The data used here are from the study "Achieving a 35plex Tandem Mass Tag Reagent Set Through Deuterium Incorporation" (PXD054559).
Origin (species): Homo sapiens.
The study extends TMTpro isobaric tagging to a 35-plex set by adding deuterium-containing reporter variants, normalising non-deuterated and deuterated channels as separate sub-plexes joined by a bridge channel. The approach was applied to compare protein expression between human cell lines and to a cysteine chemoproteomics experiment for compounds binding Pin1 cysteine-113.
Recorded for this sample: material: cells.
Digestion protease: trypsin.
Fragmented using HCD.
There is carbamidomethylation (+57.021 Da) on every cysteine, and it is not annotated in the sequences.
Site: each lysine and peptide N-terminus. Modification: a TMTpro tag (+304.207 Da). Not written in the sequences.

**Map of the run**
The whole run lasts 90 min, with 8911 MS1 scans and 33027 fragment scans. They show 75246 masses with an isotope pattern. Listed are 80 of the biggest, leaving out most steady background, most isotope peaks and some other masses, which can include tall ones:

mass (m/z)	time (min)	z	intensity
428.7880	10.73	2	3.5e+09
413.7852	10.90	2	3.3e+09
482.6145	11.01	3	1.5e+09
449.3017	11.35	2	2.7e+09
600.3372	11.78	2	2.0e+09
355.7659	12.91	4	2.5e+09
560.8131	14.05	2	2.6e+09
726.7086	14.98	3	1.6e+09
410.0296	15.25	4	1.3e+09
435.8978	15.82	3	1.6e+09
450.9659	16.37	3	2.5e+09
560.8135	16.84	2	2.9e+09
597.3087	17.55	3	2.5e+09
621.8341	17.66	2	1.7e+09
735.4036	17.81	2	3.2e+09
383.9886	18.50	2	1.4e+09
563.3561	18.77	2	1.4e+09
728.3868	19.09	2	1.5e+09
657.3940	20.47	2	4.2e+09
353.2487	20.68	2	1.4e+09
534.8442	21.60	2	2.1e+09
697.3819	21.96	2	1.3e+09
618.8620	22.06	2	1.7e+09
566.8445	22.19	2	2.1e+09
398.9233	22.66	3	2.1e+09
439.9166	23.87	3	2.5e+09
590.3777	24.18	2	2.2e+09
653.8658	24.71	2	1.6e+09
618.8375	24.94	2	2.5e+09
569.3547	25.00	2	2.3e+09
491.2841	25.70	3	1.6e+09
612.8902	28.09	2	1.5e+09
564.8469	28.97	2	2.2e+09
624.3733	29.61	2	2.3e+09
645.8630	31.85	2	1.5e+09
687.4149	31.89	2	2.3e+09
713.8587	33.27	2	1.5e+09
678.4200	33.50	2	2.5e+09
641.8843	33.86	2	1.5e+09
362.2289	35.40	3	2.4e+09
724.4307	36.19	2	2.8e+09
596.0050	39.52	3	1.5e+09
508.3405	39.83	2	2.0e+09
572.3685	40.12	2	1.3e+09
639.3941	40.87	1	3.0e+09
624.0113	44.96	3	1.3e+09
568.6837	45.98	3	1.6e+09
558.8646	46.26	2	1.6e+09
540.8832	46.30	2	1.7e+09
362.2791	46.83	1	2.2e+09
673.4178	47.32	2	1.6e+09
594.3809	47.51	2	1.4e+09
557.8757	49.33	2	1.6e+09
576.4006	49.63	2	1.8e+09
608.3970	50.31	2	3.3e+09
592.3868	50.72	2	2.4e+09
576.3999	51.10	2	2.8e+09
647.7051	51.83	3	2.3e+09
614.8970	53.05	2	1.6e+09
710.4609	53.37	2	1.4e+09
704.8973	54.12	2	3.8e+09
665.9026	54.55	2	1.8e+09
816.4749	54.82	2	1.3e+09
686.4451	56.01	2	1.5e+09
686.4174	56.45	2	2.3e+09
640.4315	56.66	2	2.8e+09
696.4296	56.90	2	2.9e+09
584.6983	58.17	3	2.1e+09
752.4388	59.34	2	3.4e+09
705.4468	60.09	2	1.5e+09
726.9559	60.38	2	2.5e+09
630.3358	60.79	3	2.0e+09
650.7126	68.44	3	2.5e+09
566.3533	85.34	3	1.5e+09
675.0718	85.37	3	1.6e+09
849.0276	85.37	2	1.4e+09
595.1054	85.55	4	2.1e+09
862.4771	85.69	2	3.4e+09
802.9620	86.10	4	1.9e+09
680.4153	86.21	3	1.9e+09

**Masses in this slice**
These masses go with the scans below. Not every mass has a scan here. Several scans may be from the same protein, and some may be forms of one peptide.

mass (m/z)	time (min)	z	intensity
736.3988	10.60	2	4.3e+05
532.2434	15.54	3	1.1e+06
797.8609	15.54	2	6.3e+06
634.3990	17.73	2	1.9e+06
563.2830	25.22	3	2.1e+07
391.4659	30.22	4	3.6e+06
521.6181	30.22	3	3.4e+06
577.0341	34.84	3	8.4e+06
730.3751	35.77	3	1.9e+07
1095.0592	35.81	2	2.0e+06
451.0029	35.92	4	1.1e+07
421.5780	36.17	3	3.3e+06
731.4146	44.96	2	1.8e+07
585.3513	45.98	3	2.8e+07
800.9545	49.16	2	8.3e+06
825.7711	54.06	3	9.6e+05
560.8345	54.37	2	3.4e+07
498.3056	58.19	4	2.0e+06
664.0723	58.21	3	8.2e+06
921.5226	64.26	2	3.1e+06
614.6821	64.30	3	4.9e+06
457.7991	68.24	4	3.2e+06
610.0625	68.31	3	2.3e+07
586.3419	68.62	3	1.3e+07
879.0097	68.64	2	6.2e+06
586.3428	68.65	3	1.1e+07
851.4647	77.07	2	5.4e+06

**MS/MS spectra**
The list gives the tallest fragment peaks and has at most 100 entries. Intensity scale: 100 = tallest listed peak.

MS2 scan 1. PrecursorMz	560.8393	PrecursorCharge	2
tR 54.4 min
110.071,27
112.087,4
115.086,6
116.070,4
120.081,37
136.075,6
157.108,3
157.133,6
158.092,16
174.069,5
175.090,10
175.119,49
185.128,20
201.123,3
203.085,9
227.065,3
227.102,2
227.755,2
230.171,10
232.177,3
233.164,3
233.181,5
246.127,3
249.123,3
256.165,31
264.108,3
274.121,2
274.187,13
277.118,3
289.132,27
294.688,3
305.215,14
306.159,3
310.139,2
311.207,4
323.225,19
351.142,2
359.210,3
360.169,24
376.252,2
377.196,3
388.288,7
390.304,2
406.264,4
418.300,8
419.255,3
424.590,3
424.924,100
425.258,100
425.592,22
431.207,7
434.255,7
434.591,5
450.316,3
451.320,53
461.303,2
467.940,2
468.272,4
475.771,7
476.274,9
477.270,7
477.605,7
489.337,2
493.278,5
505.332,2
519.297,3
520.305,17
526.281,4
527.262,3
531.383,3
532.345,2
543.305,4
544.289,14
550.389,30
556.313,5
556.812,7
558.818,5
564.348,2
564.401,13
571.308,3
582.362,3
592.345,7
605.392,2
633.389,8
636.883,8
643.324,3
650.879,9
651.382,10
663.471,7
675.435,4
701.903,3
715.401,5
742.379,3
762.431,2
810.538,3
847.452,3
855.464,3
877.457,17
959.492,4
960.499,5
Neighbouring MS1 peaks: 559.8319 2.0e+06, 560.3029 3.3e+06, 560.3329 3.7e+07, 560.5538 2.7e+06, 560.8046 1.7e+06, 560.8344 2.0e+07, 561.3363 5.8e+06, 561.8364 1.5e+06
Ions assigned: no ion series assigned
Sequences that fit: no reliable match

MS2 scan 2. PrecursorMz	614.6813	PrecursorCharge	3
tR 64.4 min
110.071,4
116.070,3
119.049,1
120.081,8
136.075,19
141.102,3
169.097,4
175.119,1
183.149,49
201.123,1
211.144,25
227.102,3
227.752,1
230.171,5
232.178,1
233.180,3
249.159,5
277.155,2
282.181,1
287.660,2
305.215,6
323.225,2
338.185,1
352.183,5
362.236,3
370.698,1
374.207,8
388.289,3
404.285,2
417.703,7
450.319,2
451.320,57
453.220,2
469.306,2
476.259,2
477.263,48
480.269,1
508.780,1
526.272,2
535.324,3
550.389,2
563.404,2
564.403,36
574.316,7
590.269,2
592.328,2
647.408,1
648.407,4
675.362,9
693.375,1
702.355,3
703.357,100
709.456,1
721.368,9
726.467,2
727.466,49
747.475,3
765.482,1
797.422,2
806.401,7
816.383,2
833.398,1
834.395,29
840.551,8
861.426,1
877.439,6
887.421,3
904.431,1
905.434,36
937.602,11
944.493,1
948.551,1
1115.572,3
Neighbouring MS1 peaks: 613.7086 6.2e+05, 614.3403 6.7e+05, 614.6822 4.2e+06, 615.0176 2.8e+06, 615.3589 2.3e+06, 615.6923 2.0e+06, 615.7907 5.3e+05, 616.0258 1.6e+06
Ions assigned: imm Y 136.08, int AP-28 141.10, int AP 169.10, int PI-28 183.15, int PI 211.14, int PE 227.10, int IY-28 249.16, int IY 277.16, int API 282.18, whole tag 305.22, b1 362.24, int PIY 374.21, y1 451.32, y5^2 469.31, b2 477.26, y2 564.40, b3 574.32, a4 675.36, b4 703.36, y3-18 709.46, y3 727.47, a5 806.40, b5-18 816.38, b5 834.40, y4 840.55, a6 877.44, b6-18 887.42, b6 905.43, y5 937.60, b8 1115.57
Sequences that fit: {"GDPEMAPIYLK": 0.99}
Protein: E3 ubiquitin-protein ligase HECTD1 (HECTD1, Q9ULT8)

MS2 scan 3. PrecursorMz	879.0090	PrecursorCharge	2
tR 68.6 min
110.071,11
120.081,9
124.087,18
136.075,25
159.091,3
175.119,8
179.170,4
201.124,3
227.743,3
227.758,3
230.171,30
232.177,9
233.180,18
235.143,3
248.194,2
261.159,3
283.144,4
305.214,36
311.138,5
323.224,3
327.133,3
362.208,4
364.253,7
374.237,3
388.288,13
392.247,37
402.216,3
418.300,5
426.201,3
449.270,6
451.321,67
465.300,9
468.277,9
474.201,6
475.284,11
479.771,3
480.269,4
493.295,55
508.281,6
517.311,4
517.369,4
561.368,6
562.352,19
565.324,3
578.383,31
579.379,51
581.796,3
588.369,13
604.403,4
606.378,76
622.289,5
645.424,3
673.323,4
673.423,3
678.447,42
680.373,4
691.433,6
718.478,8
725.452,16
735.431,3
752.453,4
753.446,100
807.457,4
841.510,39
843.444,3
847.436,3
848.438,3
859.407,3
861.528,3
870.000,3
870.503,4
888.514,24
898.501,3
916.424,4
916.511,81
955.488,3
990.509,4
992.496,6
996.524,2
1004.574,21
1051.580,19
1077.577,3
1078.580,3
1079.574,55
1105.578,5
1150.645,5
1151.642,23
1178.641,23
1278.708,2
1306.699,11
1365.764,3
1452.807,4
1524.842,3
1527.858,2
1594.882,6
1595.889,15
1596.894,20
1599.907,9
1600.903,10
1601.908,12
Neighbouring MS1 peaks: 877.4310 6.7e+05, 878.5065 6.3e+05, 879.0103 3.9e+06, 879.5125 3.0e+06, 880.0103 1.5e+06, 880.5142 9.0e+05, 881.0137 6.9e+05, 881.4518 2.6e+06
Ions assigned: imm F 120.08, imm Y 136.08, int IF 261.16, int FY-28 283.14, whole tag 305.21, int FY 311.14, int YY 327.13, int TIF 362.21, a1 364.25, b1 392.25, int YYV 426.20, y1 451.32, a2 465.30, int FYY 474.20, b2-18 475.28, b2 493.30, y2-18 561.37, y2-17 562.35, a3 578.38, y2 579.38, b3-18 588.37, b3 606.38, y3 678.45, a4 725.45, b4-18 735.43, b4 753.45, y4 841.51, parent-18^2 870.00, parent-17^2 870.50, a5 888.51, b5-18 898.50, b5 916.51, y5 1004.57, a6 1051.58, b6 1079.57, a7 1150.65, y6 1151.64, b7 1178.64, a8 1278.71, b8 1306.70, y8 1365.76
Sequences that fit: {"STIFYYVQK": 0.99}
Protein: E3 ubiquitin-protein ligase HECTD1 (HECTD1, Q9ULT8)

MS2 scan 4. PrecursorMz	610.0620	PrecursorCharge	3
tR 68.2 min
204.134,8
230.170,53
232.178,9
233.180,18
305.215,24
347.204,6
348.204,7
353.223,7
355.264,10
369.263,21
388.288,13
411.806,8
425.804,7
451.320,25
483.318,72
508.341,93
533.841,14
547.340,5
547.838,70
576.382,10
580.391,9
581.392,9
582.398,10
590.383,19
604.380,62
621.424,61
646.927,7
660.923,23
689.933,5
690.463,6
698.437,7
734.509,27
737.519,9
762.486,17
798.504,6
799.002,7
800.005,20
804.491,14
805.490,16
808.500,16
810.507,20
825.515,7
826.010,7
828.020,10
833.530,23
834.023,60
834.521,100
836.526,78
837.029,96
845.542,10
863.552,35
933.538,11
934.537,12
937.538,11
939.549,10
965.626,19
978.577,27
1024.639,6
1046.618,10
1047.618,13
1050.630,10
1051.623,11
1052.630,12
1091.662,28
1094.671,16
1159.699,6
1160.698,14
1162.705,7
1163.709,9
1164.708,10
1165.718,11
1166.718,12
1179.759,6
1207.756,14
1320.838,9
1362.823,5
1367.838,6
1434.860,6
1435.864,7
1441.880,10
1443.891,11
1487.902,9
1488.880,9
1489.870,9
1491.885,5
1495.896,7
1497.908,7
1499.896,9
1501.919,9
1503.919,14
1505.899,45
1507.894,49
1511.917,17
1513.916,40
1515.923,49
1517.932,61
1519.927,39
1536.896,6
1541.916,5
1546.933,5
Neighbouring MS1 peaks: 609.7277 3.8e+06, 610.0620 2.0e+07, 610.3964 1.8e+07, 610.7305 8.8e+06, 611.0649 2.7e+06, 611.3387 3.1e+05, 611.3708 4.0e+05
Ions assigned: whole tag 305.22, b1^2 369.26, b2^2 425.80, y1 451.32, b3^2 483.32, y2 508.34, b4^2 547.84, b5^2 604.38, y3 621.42, b6^2 660.92, y4 734.51, b1 737.52, y5-18 845.54, y5 863.55, b3 965.63, y6 978.58, y7 1091.66, b4 1094.67, a5 1179.76, b5 1207.76, b6 1320.84
Sequences that fit: {"KLDELLGK": 0.99}
Protein: Small integral membrane protein 12 (SMIM12, Q96EX1)

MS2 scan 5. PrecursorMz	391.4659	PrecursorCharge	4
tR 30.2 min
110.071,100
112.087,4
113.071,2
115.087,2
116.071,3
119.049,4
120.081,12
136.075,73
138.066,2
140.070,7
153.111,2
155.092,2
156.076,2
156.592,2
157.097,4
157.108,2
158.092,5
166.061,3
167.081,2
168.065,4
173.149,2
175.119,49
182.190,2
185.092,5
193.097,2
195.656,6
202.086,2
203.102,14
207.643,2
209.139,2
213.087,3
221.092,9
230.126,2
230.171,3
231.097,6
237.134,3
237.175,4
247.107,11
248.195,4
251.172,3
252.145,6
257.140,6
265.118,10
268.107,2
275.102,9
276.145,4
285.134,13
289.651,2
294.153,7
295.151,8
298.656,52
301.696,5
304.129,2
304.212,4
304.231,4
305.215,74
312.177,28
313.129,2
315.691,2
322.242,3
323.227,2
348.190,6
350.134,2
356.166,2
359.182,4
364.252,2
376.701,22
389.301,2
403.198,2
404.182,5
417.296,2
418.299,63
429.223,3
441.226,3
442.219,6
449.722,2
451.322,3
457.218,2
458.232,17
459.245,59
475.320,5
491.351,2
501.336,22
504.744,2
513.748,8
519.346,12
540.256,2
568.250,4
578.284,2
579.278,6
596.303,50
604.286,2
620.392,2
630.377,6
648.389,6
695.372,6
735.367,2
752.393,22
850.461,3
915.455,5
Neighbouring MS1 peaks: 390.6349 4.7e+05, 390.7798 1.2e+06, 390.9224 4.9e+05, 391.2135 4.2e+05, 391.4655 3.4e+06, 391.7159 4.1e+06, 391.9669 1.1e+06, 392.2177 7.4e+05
Ions assigned: imm H 110.07, imm R-17 112.09, imm F 120.08, imm Y 136.08, y2^2 156.59, int GV 157.10, y1-18 157.11, y1-17 158.09, y1 175.12, int YG-28 193.10, int TE-28 203.10, int VH-28 209.14, int TE-18 213.09, int YG 221.09, y3^2 230.13, int TE 231.10, int VH 237.13, int HF-28 257.14, int HF 285.13, int GVH 294.15, y2-17 295.15, y4^2 298.66, whole tag 305.22, y2 312.18, y5^2 348.19, int EYG 350.13, y6^2 376.70, b1 418.30, int GVHF 441.23, y3-17 442.22, y7-17^2 449.72, int YGVH 457.22, y7^2 458.23, y3 459.25, a2 491.35, b2-18 501.34, y8-18^2 513.75, b2 519.35, y4-17 579.28, y4 596.30, a3 620.39, b3-18 630.38, b3 648.39, y5 695.37, y6-17 735.37, y6 752.39, b5-18 850.46, y7 915.46
Sequences that fit: {"LTEYGVHFHR": 0.99}
Protein: Tyrosine-protein phosphatase non-receptor type 13 (PTPN13, Q12923)

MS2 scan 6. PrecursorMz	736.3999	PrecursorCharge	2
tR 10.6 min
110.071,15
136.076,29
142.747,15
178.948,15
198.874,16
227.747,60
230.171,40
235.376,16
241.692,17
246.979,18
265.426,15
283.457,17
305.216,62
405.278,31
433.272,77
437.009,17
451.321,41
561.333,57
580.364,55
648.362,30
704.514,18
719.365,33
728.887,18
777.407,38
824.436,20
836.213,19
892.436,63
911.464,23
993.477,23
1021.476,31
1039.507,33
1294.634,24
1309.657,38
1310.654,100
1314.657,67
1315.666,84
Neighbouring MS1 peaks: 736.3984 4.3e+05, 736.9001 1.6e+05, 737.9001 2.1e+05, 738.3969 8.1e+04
Ions assigned: whole tag 305.22, a1 405.28, b1 433.27, y1 451.32, b2 561.33, y2 580.36, b3 648.36, b4 777.41, y4 824.44, b5 892.44, y5 911.46, a6 993.48, b6 1021.48
Sequences that fit: {"QQSEDEK": 0.99}
Protein: Ubiquitin carboxyl-terminal hydrolase 19 (USP19, O94966)

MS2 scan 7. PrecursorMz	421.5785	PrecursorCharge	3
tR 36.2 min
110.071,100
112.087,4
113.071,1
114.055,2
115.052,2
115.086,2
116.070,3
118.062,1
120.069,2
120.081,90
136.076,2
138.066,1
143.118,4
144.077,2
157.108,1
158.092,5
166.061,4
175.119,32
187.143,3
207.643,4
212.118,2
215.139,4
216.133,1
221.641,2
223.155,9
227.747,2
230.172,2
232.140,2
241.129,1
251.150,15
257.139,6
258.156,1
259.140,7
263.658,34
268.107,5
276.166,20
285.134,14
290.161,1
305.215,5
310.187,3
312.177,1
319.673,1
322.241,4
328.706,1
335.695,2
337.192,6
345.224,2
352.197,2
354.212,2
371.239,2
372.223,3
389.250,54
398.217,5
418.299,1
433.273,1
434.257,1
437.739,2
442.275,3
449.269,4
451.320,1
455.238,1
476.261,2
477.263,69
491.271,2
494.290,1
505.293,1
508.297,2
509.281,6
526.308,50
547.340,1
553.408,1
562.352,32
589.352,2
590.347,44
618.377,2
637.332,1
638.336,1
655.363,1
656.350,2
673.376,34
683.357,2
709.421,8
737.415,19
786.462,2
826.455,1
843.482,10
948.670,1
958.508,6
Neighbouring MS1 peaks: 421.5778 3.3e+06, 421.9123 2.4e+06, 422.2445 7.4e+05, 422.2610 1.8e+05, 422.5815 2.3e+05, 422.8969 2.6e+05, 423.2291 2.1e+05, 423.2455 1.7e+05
Ions assigned: imm H 110.07, imm R-17 112.09, imm F 120.08, y1-18 157.11, y1-17 158.09, y1 175.12, int LT-28 187.14, int LT 215.14, int HL-28 223.16, int HL 251.15, int FH-28 257.14, y2-18 258.16, y2-17 259.14, y4^2 263.66, y2 276.17, int FH 285.13, whole tag 305.22, y5^2 337.19, int HLT 352.20, y3-18 371.24, y3-17 372.22, y3 389.25, int IFH 398.22, b5^2 437.74, a2 449.27, int GIFH 455.24, b2 477.26, y4-18 508.30, y4-17 509.28, y4 526.31, a3 562.35, b3 590.35, y5-18 655.36, y5-17 656.35, y5 673.38, a4 709.42, b4 737.42, y6 786.46, y7-17 826.46, y7 843.48
Sequences that fit: {"DGIFHLTR": 0.99}
Protein: Obg-like ATPase 1 (OLA1, Q9NTK5)

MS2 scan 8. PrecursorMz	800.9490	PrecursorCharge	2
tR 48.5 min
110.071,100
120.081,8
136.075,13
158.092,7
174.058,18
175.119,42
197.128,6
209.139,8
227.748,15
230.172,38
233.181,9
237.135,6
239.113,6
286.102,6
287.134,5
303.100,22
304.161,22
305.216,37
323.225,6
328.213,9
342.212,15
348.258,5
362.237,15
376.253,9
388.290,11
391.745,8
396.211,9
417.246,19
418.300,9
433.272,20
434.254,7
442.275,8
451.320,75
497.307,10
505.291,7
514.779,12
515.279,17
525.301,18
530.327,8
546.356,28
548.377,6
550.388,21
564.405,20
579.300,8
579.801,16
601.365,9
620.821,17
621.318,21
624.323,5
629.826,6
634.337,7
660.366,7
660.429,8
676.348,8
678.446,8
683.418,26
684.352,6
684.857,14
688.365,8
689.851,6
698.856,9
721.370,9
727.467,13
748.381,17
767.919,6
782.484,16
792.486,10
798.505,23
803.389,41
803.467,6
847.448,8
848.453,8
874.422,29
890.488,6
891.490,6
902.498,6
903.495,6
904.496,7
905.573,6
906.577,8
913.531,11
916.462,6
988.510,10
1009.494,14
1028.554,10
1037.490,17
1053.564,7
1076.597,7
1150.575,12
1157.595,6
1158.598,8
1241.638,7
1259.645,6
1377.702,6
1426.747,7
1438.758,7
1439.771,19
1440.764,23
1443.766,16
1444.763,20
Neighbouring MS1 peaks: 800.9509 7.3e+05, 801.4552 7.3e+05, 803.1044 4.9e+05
Ions assigned: imm Y 136.08, whole tag 305.22, b1 362.24, y1 451.32, a2 497.31, b2 525.30, y2 564.41, a3 660.37, b3 688.37, y3 727.47, y4 798.51, b4 803.39, b5 874.42, y5 913.53, a6 1009.49, b6 1037.49, y6 1076.60, b7 1150.58
Sequences that fit: {"GYYDAYLK": 0.99}
Protein: 5-formyltetrahydrofolate cyclo-ligase (MTHFS, P49914)
Apparently also in the isolation window: QLHVMDETHVINQVK/3 at m/z 800.46, with b2 546.36, y2 550.39, y3 678.45, b3 683.42, b4 782.48, y4 792.49, y5 905.57, b6 1028.55, b7 1157.60

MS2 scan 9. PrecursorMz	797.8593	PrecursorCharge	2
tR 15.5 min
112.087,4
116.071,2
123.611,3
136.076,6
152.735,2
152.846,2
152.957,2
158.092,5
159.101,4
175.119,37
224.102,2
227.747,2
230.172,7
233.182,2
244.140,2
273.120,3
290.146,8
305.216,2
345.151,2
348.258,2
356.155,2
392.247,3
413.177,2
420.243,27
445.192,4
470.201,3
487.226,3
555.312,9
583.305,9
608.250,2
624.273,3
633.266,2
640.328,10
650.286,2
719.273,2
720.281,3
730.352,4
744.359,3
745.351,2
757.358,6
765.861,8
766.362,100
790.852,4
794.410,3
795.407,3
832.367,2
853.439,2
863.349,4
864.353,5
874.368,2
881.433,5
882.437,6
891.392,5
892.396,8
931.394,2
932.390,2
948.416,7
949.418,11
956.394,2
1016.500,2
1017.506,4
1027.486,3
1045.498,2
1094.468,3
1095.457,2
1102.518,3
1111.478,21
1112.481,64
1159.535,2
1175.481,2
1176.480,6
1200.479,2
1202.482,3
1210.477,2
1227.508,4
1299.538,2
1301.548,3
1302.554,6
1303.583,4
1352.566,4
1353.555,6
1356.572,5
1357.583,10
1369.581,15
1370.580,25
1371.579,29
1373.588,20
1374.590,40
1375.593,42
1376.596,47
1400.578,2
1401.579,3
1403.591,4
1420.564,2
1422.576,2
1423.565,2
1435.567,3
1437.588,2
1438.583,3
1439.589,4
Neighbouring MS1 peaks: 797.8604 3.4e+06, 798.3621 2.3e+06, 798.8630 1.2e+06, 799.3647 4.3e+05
Ions assigned: imm R-17 112.09, imm Y 136.08, y1-17 158.09, y1 175.12, y2-17 273.12, y2 290.15, whole tag 305.22, a1 392.25, b1 420.24, y5-64 487.23, a2 555.31, b2 583.31, b3 640.33, y6-64 650.29, parent-64^2 765.86, a6 853.44, b6 881.43, y9-64 891.39, y10-64 948.42, y11-64 1111.48, y11 1175.48
Sequences that fit: {"DYGPGSYGGM(ox)DR": 0.99}
Protein: DBIRD complex subunit ZNF326 (ZNF326, Q5BKZ1)

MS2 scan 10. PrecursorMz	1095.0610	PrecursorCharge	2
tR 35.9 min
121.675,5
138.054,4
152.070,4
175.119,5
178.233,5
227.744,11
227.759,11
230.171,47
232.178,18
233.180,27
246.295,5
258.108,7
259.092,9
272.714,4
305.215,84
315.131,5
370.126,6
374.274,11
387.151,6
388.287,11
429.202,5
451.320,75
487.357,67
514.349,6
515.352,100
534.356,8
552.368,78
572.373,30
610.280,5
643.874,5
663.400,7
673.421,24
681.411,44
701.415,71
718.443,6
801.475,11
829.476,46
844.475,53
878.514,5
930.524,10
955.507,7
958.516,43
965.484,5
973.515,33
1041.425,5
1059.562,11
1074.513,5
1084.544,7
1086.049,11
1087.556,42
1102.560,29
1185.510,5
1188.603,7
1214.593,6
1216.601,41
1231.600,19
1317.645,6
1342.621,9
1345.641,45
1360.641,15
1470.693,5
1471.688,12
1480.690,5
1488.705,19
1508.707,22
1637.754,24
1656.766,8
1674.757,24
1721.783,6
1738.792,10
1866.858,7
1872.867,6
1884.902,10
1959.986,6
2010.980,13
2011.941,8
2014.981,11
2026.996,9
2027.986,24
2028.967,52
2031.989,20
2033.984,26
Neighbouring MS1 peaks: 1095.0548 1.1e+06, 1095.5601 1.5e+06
Ions assigned: int EQ 258.11, int EE 259.09, whole tag 305.22, int GEQ 315.13, a1 374.27, int EQE 387.15, y1 451.32, a2 487.36, b2 515.35, y2-18 534.36, y2 552.37, b3 572.37, y3-18 663.40, a4 673.42, y3 681.41, b4 701.42, a5 801.48, b5 829.48, y4 844.48, a6 930.52, y5-18 955.51, b6 958.52, y5 973.52, a7 1059.56, y6-18 1084.54, parent-18^2 1086.05, b7 1087.56, y6 1102.56, a8 1188.60, b8 1216.60, y7 1231.60, a9 1317.65, y8-18 1342.62, b9 1345.64, y8 1360.64, y9-18 1470.69, y9-17 1471.69, y9 1488.71, b10 1508.71, b11 1637.75, y11-18 1656.77, y11 1674.76, b12-17 1721.78, b12 1738.79
Sequences that fit: {"PIGEQEEEEYETK": 0.99}
Protein: E3 ubiquitin-protein ligase HECTD1 (HECTD1, Q9ULT8)

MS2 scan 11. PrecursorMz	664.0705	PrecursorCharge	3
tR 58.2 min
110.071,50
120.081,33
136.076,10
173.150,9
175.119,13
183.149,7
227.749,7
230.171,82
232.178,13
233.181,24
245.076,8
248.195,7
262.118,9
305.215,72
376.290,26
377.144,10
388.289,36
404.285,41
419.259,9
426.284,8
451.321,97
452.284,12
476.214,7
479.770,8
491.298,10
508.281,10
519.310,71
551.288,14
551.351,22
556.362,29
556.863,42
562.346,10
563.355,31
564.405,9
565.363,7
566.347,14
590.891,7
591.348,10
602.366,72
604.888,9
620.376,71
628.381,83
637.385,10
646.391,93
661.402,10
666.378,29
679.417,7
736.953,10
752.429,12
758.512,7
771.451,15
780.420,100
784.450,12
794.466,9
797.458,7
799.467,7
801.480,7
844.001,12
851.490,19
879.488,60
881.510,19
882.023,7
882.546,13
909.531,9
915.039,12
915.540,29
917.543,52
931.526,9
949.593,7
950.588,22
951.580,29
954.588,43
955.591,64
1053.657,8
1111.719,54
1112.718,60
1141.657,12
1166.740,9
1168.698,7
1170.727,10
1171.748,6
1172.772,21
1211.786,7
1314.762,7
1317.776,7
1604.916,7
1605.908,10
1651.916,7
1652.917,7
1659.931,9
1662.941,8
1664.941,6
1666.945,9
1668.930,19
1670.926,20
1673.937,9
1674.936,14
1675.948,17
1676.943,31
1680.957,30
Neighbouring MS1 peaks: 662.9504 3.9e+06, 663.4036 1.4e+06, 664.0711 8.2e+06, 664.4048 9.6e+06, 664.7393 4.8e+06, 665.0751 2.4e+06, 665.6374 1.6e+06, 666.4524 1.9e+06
Ions assigned: imm F 120.08, whole tag 305.22, a1 376.29, int DFN 377.14, b1 404.29, y1 451.32, int DFNV 476.21, b2 519.31, y4^2 556.36, int PMK 661.40, b3 666.38, a4 752.43, b4 780.42, b5 879.49, y4 1111.72, y4+i 1112.72
Sequences that fit: {"VDFNVPMKK": 0.98}
Protein: Phosphoglycerate kinase 2 (PGK2, P07205)
Apparently also in the isolation window: NKPLFFADK/3 at m/z 664.74, with y2 566.35, y3 637.39, y4 784.45, y5 931.53, y7 1141.66

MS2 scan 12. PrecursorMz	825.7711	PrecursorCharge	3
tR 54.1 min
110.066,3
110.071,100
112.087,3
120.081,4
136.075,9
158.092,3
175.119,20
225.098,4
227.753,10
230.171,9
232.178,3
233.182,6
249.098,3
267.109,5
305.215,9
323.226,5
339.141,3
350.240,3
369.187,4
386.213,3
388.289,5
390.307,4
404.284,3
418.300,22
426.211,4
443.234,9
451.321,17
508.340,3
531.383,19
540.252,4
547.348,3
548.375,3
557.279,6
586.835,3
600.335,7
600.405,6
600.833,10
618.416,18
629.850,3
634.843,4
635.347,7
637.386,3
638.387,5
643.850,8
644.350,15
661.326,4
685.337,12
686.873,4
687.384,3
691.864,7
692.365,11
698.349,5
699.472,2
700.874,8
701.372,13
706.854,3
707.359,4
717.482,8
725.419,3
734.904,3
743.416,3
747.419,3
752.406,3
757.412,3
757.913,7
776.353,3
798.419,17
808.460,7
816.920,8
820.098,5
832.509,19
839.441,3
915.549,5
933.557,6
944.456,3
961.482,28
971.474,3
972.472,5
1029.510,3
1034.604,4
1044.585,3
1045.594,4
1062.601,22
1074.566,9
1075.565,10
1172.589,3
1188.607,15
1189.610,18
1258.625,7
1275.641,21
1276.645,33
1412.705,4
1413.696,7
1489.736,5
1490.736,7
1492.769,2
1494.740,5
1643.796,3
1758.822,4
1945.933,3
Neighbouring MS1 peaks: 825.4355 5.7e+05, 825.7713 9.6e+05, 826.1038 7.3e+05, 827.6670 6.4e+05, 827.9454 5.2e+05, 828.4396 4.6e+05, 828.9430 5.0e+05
Ions assigned: imm H 110.07, imm R-17 112.09, imm Y 136.08, y1-17 158.09, y1 175.12, int HS 225.10, int EH-18 249.10, int EH 267.11, whole tag 305.22, int HSN 339.14, y3-18 369.19, a1 390.31, b1 418.30, y4-18 426.21, b2 531.38, y5-18 540.25, b8^2 600.34, b3-18 600.41, b8^2+i 600.83, b3 618.42, b9-18^2 634.84, b9^2 643.85, b10-18^2 691.86, b10-17^2 692.37, y12-18^2 698.35, b4-18 699.47, b10^2 700.87, y12^2 707.36, b4 717.48, b11^2 757.41, parent-17^3 820.10, b5 832.51, b6-18 915.55, b6 933.56, y8-18 944.46, y18^2 1029.51, a7 1034.60, b7-18 1044.59, b7 1062.60, y9 1075.57, y10-17 1172.59, y10 1189.61, y11-18 1258.63, y11 1276.65, y12 1413.70, y14 1643.80, y15 1758.82
Sequences that fit: {"LISVDTEHSNIYLQNGPDR": 0.90}
Protein: Ceruloplasmin (CP, P00450)

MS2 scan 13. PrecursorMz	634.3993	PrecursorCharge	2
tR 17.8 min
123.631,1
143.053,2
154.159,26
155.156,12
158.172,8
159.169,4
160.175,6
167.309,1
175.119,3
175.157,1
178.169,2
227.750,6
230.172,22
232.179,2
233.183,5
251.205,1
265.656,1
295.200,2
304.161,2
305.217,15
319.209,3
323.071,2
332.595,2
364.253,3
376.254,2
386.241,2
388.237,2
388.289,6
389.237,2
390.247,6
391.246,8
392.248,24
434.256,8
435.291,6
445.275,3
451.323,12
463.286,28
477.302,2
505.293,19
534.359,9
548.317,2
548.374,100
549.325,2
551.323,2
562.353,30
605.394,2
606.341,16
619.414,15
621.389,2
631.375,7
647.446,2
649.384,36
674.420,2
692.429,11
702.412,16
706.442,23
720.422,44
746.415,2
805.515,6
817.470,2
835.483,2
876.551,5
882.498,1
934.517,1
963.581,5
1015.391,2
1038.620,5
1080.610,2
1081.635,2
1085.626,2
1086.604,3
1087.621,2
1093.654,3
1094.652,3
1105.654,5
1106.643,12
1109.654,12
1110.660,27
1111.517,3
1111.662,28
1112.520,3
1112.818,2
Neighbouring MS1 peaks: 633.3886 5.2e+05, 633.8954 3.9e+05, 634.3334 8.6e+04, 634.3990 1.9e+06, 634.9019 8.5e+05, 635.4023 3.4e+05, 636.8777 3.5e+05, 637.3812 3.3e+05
Ions assigned: whole tag 305.22, a1 364.25, b1 392.25, a2 435.29, b2-18 445.28, y1 451.32, b2 463.29, a3 534.36, y2 548.37, b3 562.35, y3 619.41, a4 621.39, b4-18 631.38, b4 649.38, a5 692.43, b5-18 702.41, y4 706.44, b5 720.42, y5 805.52, b6 817.47, y6 876.55
Sequences that fit: {"SAVSAPK": 0.99}
Protein: Tyrosine-protein phosphatase non-receptor type 13 (PTPN13, Q12923)

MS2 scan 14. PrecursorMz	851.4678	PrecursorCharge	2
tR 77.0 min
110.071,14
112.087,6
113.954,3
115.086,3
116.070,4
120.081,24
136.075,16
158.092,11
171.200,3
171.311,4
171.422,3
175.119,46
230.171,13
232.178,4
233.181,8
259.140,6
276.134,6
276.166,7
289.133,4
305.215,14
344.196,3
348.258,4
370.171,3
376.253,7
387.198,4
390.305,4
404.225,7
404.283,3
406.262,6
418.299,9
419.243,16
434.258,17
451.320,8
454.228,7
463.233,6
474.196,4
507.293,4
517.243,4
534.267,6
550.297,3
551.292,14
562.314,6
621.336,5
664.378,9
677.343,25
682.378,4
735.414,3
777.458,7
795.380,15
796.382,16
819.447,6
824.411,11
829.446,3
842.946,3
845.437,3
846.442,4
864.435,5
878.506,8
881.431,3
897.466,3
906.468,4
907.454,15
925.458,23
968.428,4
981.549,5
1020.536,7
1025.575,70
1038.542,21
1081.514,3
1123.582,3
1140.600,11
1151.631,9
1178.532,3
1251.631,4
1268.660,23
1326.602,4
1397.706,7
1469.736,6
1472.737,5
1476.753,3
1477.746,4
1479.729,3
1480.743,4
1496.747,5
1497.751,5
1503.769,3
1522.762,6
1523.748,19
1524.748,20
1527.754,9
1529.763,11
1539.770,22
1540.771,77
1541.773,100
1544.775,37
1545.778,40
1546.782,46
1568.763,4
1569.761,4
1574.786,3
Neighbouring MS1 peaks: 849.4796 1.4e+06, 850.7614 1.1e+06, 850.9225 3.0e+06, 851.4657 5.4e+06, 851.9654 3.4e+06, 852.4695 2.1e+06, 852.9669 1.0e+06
Ions assigned: imm R-17 112.09, imm F 120.08, y1-17 158.09, y1 175.12, y2-17 259.14, y2 276.17, whole tag 305.22, y3-17 387.20, y3 404.23, a1 406.26, b1 434.26, y4-17 534.27, y4 551.29, b2 562.31, y5 664.38, b3 677.34, y6 777.46, b4 824.41, parent-17^2 842.95, y7 878.51, a5 897.47, b5-18 907.45, b5 925.46, b6-18 1020.54, y8 1025.58, b6 1038.54, y9-17 1123.58, y9 1140.60, b7 1151.63, y10-17 1251.63, y10 1268.66
Sequences that fit: {"EQDFTLIFQTR": 0.90}
Protein: Ubiquitin carboxyl-terminal hydrolase 19 (USP19, O94966)
Apparently also in the isolation window: AMNLGDFNDIMR/2 at m/z 850.92, with y3 419.24, b2 507.29, b3 621.34, y6 795.38, b6 906.47

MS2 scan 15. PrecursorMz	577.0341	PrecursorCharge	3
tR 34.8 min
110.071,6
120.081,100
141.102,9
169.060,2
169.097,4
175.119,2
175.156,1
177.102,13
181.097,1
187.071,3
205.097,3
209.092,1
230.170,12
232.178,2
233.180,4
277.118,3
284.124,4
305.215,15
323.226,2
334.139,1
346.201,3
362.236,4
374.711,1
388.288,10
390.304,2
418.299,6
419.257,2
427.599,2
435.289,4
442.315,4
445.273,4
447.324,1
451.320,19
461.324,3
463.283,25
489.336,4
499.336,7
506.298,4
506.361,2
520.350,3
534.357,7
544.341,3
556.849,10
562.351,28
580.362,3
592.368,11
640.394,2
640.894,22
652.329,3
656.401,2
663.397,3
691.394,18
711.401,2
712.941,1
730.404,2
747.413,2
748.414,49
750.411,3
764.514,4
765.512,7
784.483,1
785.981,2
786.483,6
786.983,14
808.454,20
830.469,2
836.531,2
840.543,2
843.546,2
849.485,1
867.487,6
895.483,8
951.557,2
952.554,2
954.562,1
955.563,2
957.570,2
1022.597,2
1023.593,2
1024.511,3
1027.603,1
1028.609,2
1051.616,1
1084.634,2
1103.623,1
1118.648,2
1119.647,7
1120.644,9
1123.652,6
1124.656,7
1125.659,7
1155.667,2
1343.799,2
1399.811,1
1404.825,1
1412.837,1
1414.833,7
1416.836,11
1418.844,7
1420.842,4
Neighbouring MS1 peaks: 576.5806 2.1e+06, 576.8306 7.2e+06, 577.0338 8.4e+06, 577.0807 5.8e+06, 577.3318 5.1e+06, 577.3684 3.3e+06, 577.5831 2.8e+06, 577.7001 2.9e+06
Ions assigned: whole tag 305.22, a1 390.30, b1 418.30, y1 451.32, b3^2 461.32, b2 489.34, y2-18 562.35, y2 580.36, y6^2 656.40, y3 711.40, y4 808.45
Sequences that fit: {"LAKPMEK": 0.90}
Protein: DBIRD complex subunit ZNF326 (ZNF326, Q5BKZ1)

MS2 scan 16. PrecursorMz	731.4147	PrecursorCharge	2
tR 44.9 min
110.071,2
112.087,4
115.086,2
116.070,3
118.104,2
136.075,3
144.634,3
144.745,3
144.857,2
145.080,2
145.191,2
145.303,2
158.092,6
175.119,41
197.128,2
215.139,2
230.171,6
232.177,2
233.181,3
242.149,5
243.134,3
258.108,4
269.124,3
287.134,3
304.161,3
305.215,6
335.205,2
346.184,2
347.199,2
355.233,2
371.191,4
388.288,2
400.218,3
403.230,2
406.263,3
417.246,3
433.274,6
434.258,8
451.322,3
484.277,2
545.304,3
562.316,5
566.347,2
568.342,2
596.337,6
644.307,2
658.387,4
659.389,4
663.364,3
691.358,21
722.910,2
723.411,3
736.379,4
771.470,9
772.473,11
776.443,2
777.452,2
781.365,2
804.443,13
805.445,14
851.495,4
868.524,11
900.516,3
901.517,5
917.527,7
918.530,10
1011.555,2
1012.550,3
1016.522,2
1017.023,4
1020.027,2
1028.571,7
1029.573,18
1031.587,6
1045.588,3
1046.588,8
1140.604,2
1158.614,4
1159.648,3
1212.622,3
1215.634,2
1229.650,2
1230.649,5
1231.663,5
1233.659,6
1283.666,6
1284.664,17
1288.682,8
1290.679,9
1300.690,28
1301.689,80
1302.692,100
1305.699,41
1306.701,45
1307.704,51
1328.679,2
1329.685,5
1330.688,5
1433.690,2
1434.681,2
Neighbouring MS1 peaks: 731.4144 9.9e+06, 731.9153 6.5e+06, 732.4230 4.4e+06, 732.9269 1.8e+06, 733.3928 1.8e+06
Ions assigned: imm R-17 112.09, y1-17 158.09, y1 175.12, y2-17 287.13, y2 304.16, whole tag 305.22, y3-17 400.22, a1 406.26, y3 417.25, b1 434.26, y4 545.30, b2 562.32, y5 658.39, a3 663.36, b3 691.36, y6 771.47, a4 776.44, b4 804.44, y7 900.52, b5 917.53, y8-17 1011.56, y8 1028.57, b6 1045.59
Sequences that fit: {"EQEILQLER": 0.99}
Protein: Golgin subfamily A member 1 (GOLGA1, Q92805)

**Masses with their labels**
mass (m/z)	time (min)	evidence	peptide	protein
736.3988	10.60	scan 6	QQSEDEK	USP19
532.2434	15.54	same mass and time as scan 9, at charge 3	DYGPGSYGGM(ox)DR	ZNF326
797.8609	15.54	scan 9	DYGPGSYGGM(ox)DR	ZNF326
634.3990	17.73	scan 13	SAVSAPK	PTPN13
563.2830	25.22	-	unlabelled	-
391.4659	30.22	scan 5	LTEYGVHFHR	PTPN13
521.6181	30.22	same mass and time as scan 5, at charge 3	LTEYGVHFHR	PTPN13
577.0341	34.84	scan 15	LAKPMEK	ZNF326
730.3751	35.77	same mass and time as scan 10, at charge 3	PIGEQEEEEYETK	HECTD1
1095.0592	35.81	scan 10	PIGEQEEEEYETK	HECTD1
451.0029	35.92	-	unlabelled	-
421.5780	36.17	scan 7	DGIFHLTR	OLA1
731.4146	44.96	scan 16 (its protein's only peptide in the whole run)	EQEILQLER	GOLGA1 (rests on one peptide)
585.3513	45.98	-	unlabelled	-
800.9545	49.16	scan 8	GYYDAYLK	MTHFS
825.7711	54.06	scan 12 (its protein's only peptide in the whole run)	LISVDTEHSNIYLQNGPDR	CP (rests on one peptide)
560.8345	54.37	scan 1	unlabelled	-
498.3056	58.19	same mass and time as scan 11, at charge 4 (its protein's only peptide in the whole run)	VDFNVPMKK	PGK2 (rests on one peptide)
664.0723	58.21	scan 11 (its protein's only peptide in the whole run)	VDFNVPMKK	PGK2 (rests on one peptide)
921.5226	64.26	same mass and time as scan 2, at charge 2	GDPEMAPIYLK	HECTD1
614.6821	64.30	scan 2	GDPEMAPIYLK	HECTD1
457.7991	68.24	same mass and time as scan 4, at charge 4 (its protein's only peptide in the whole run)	KLDELLGK	SMIM12 (rests on one peptide)
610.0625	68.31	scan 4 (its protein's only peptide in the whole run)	KLDELLGK	SMIM12 (rests on one peptide)
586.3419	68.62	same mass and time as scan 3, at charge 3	STIFYYVQK	HECTD1
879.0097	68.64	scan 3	STIFYYVQK	HECTD1
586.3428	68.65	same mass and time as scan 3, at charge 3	STIFYYVQK	HECTD1
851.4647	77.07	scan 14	EQDFTLIFQTR	USP19

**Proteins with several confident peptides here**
- Scans 2, 3 and 10: 3 peptides of E3 ubiquitin-protein ligase HECTD1 (HECTD1, Q9ULT8). These scans cover residues 512-522, 1742-1754 and 1841-1849 of its 2610 residues.
- Scans 5 and 13: 2 peptides of Tyrosine-protein phosphatase non-receptor type 13 (PTPN13, Q12923). These scans cover residues 773-782 and 1976-1982 of its 2485 residues.
- Scans 6 and 14: 2 peptides of Ubiquitin carboxyl-terminal hydrolase 19 (USP19, O94966). These scans cover residues 317-327 and 798-804 of its 1318 residues.
- Scans 9 and 15: 2 peptides of DBIRD complex subunit ZNF326 (ZNF326, Q5BKZ1). These scans cover residues 25-36 and 258-264 of its 582 residues.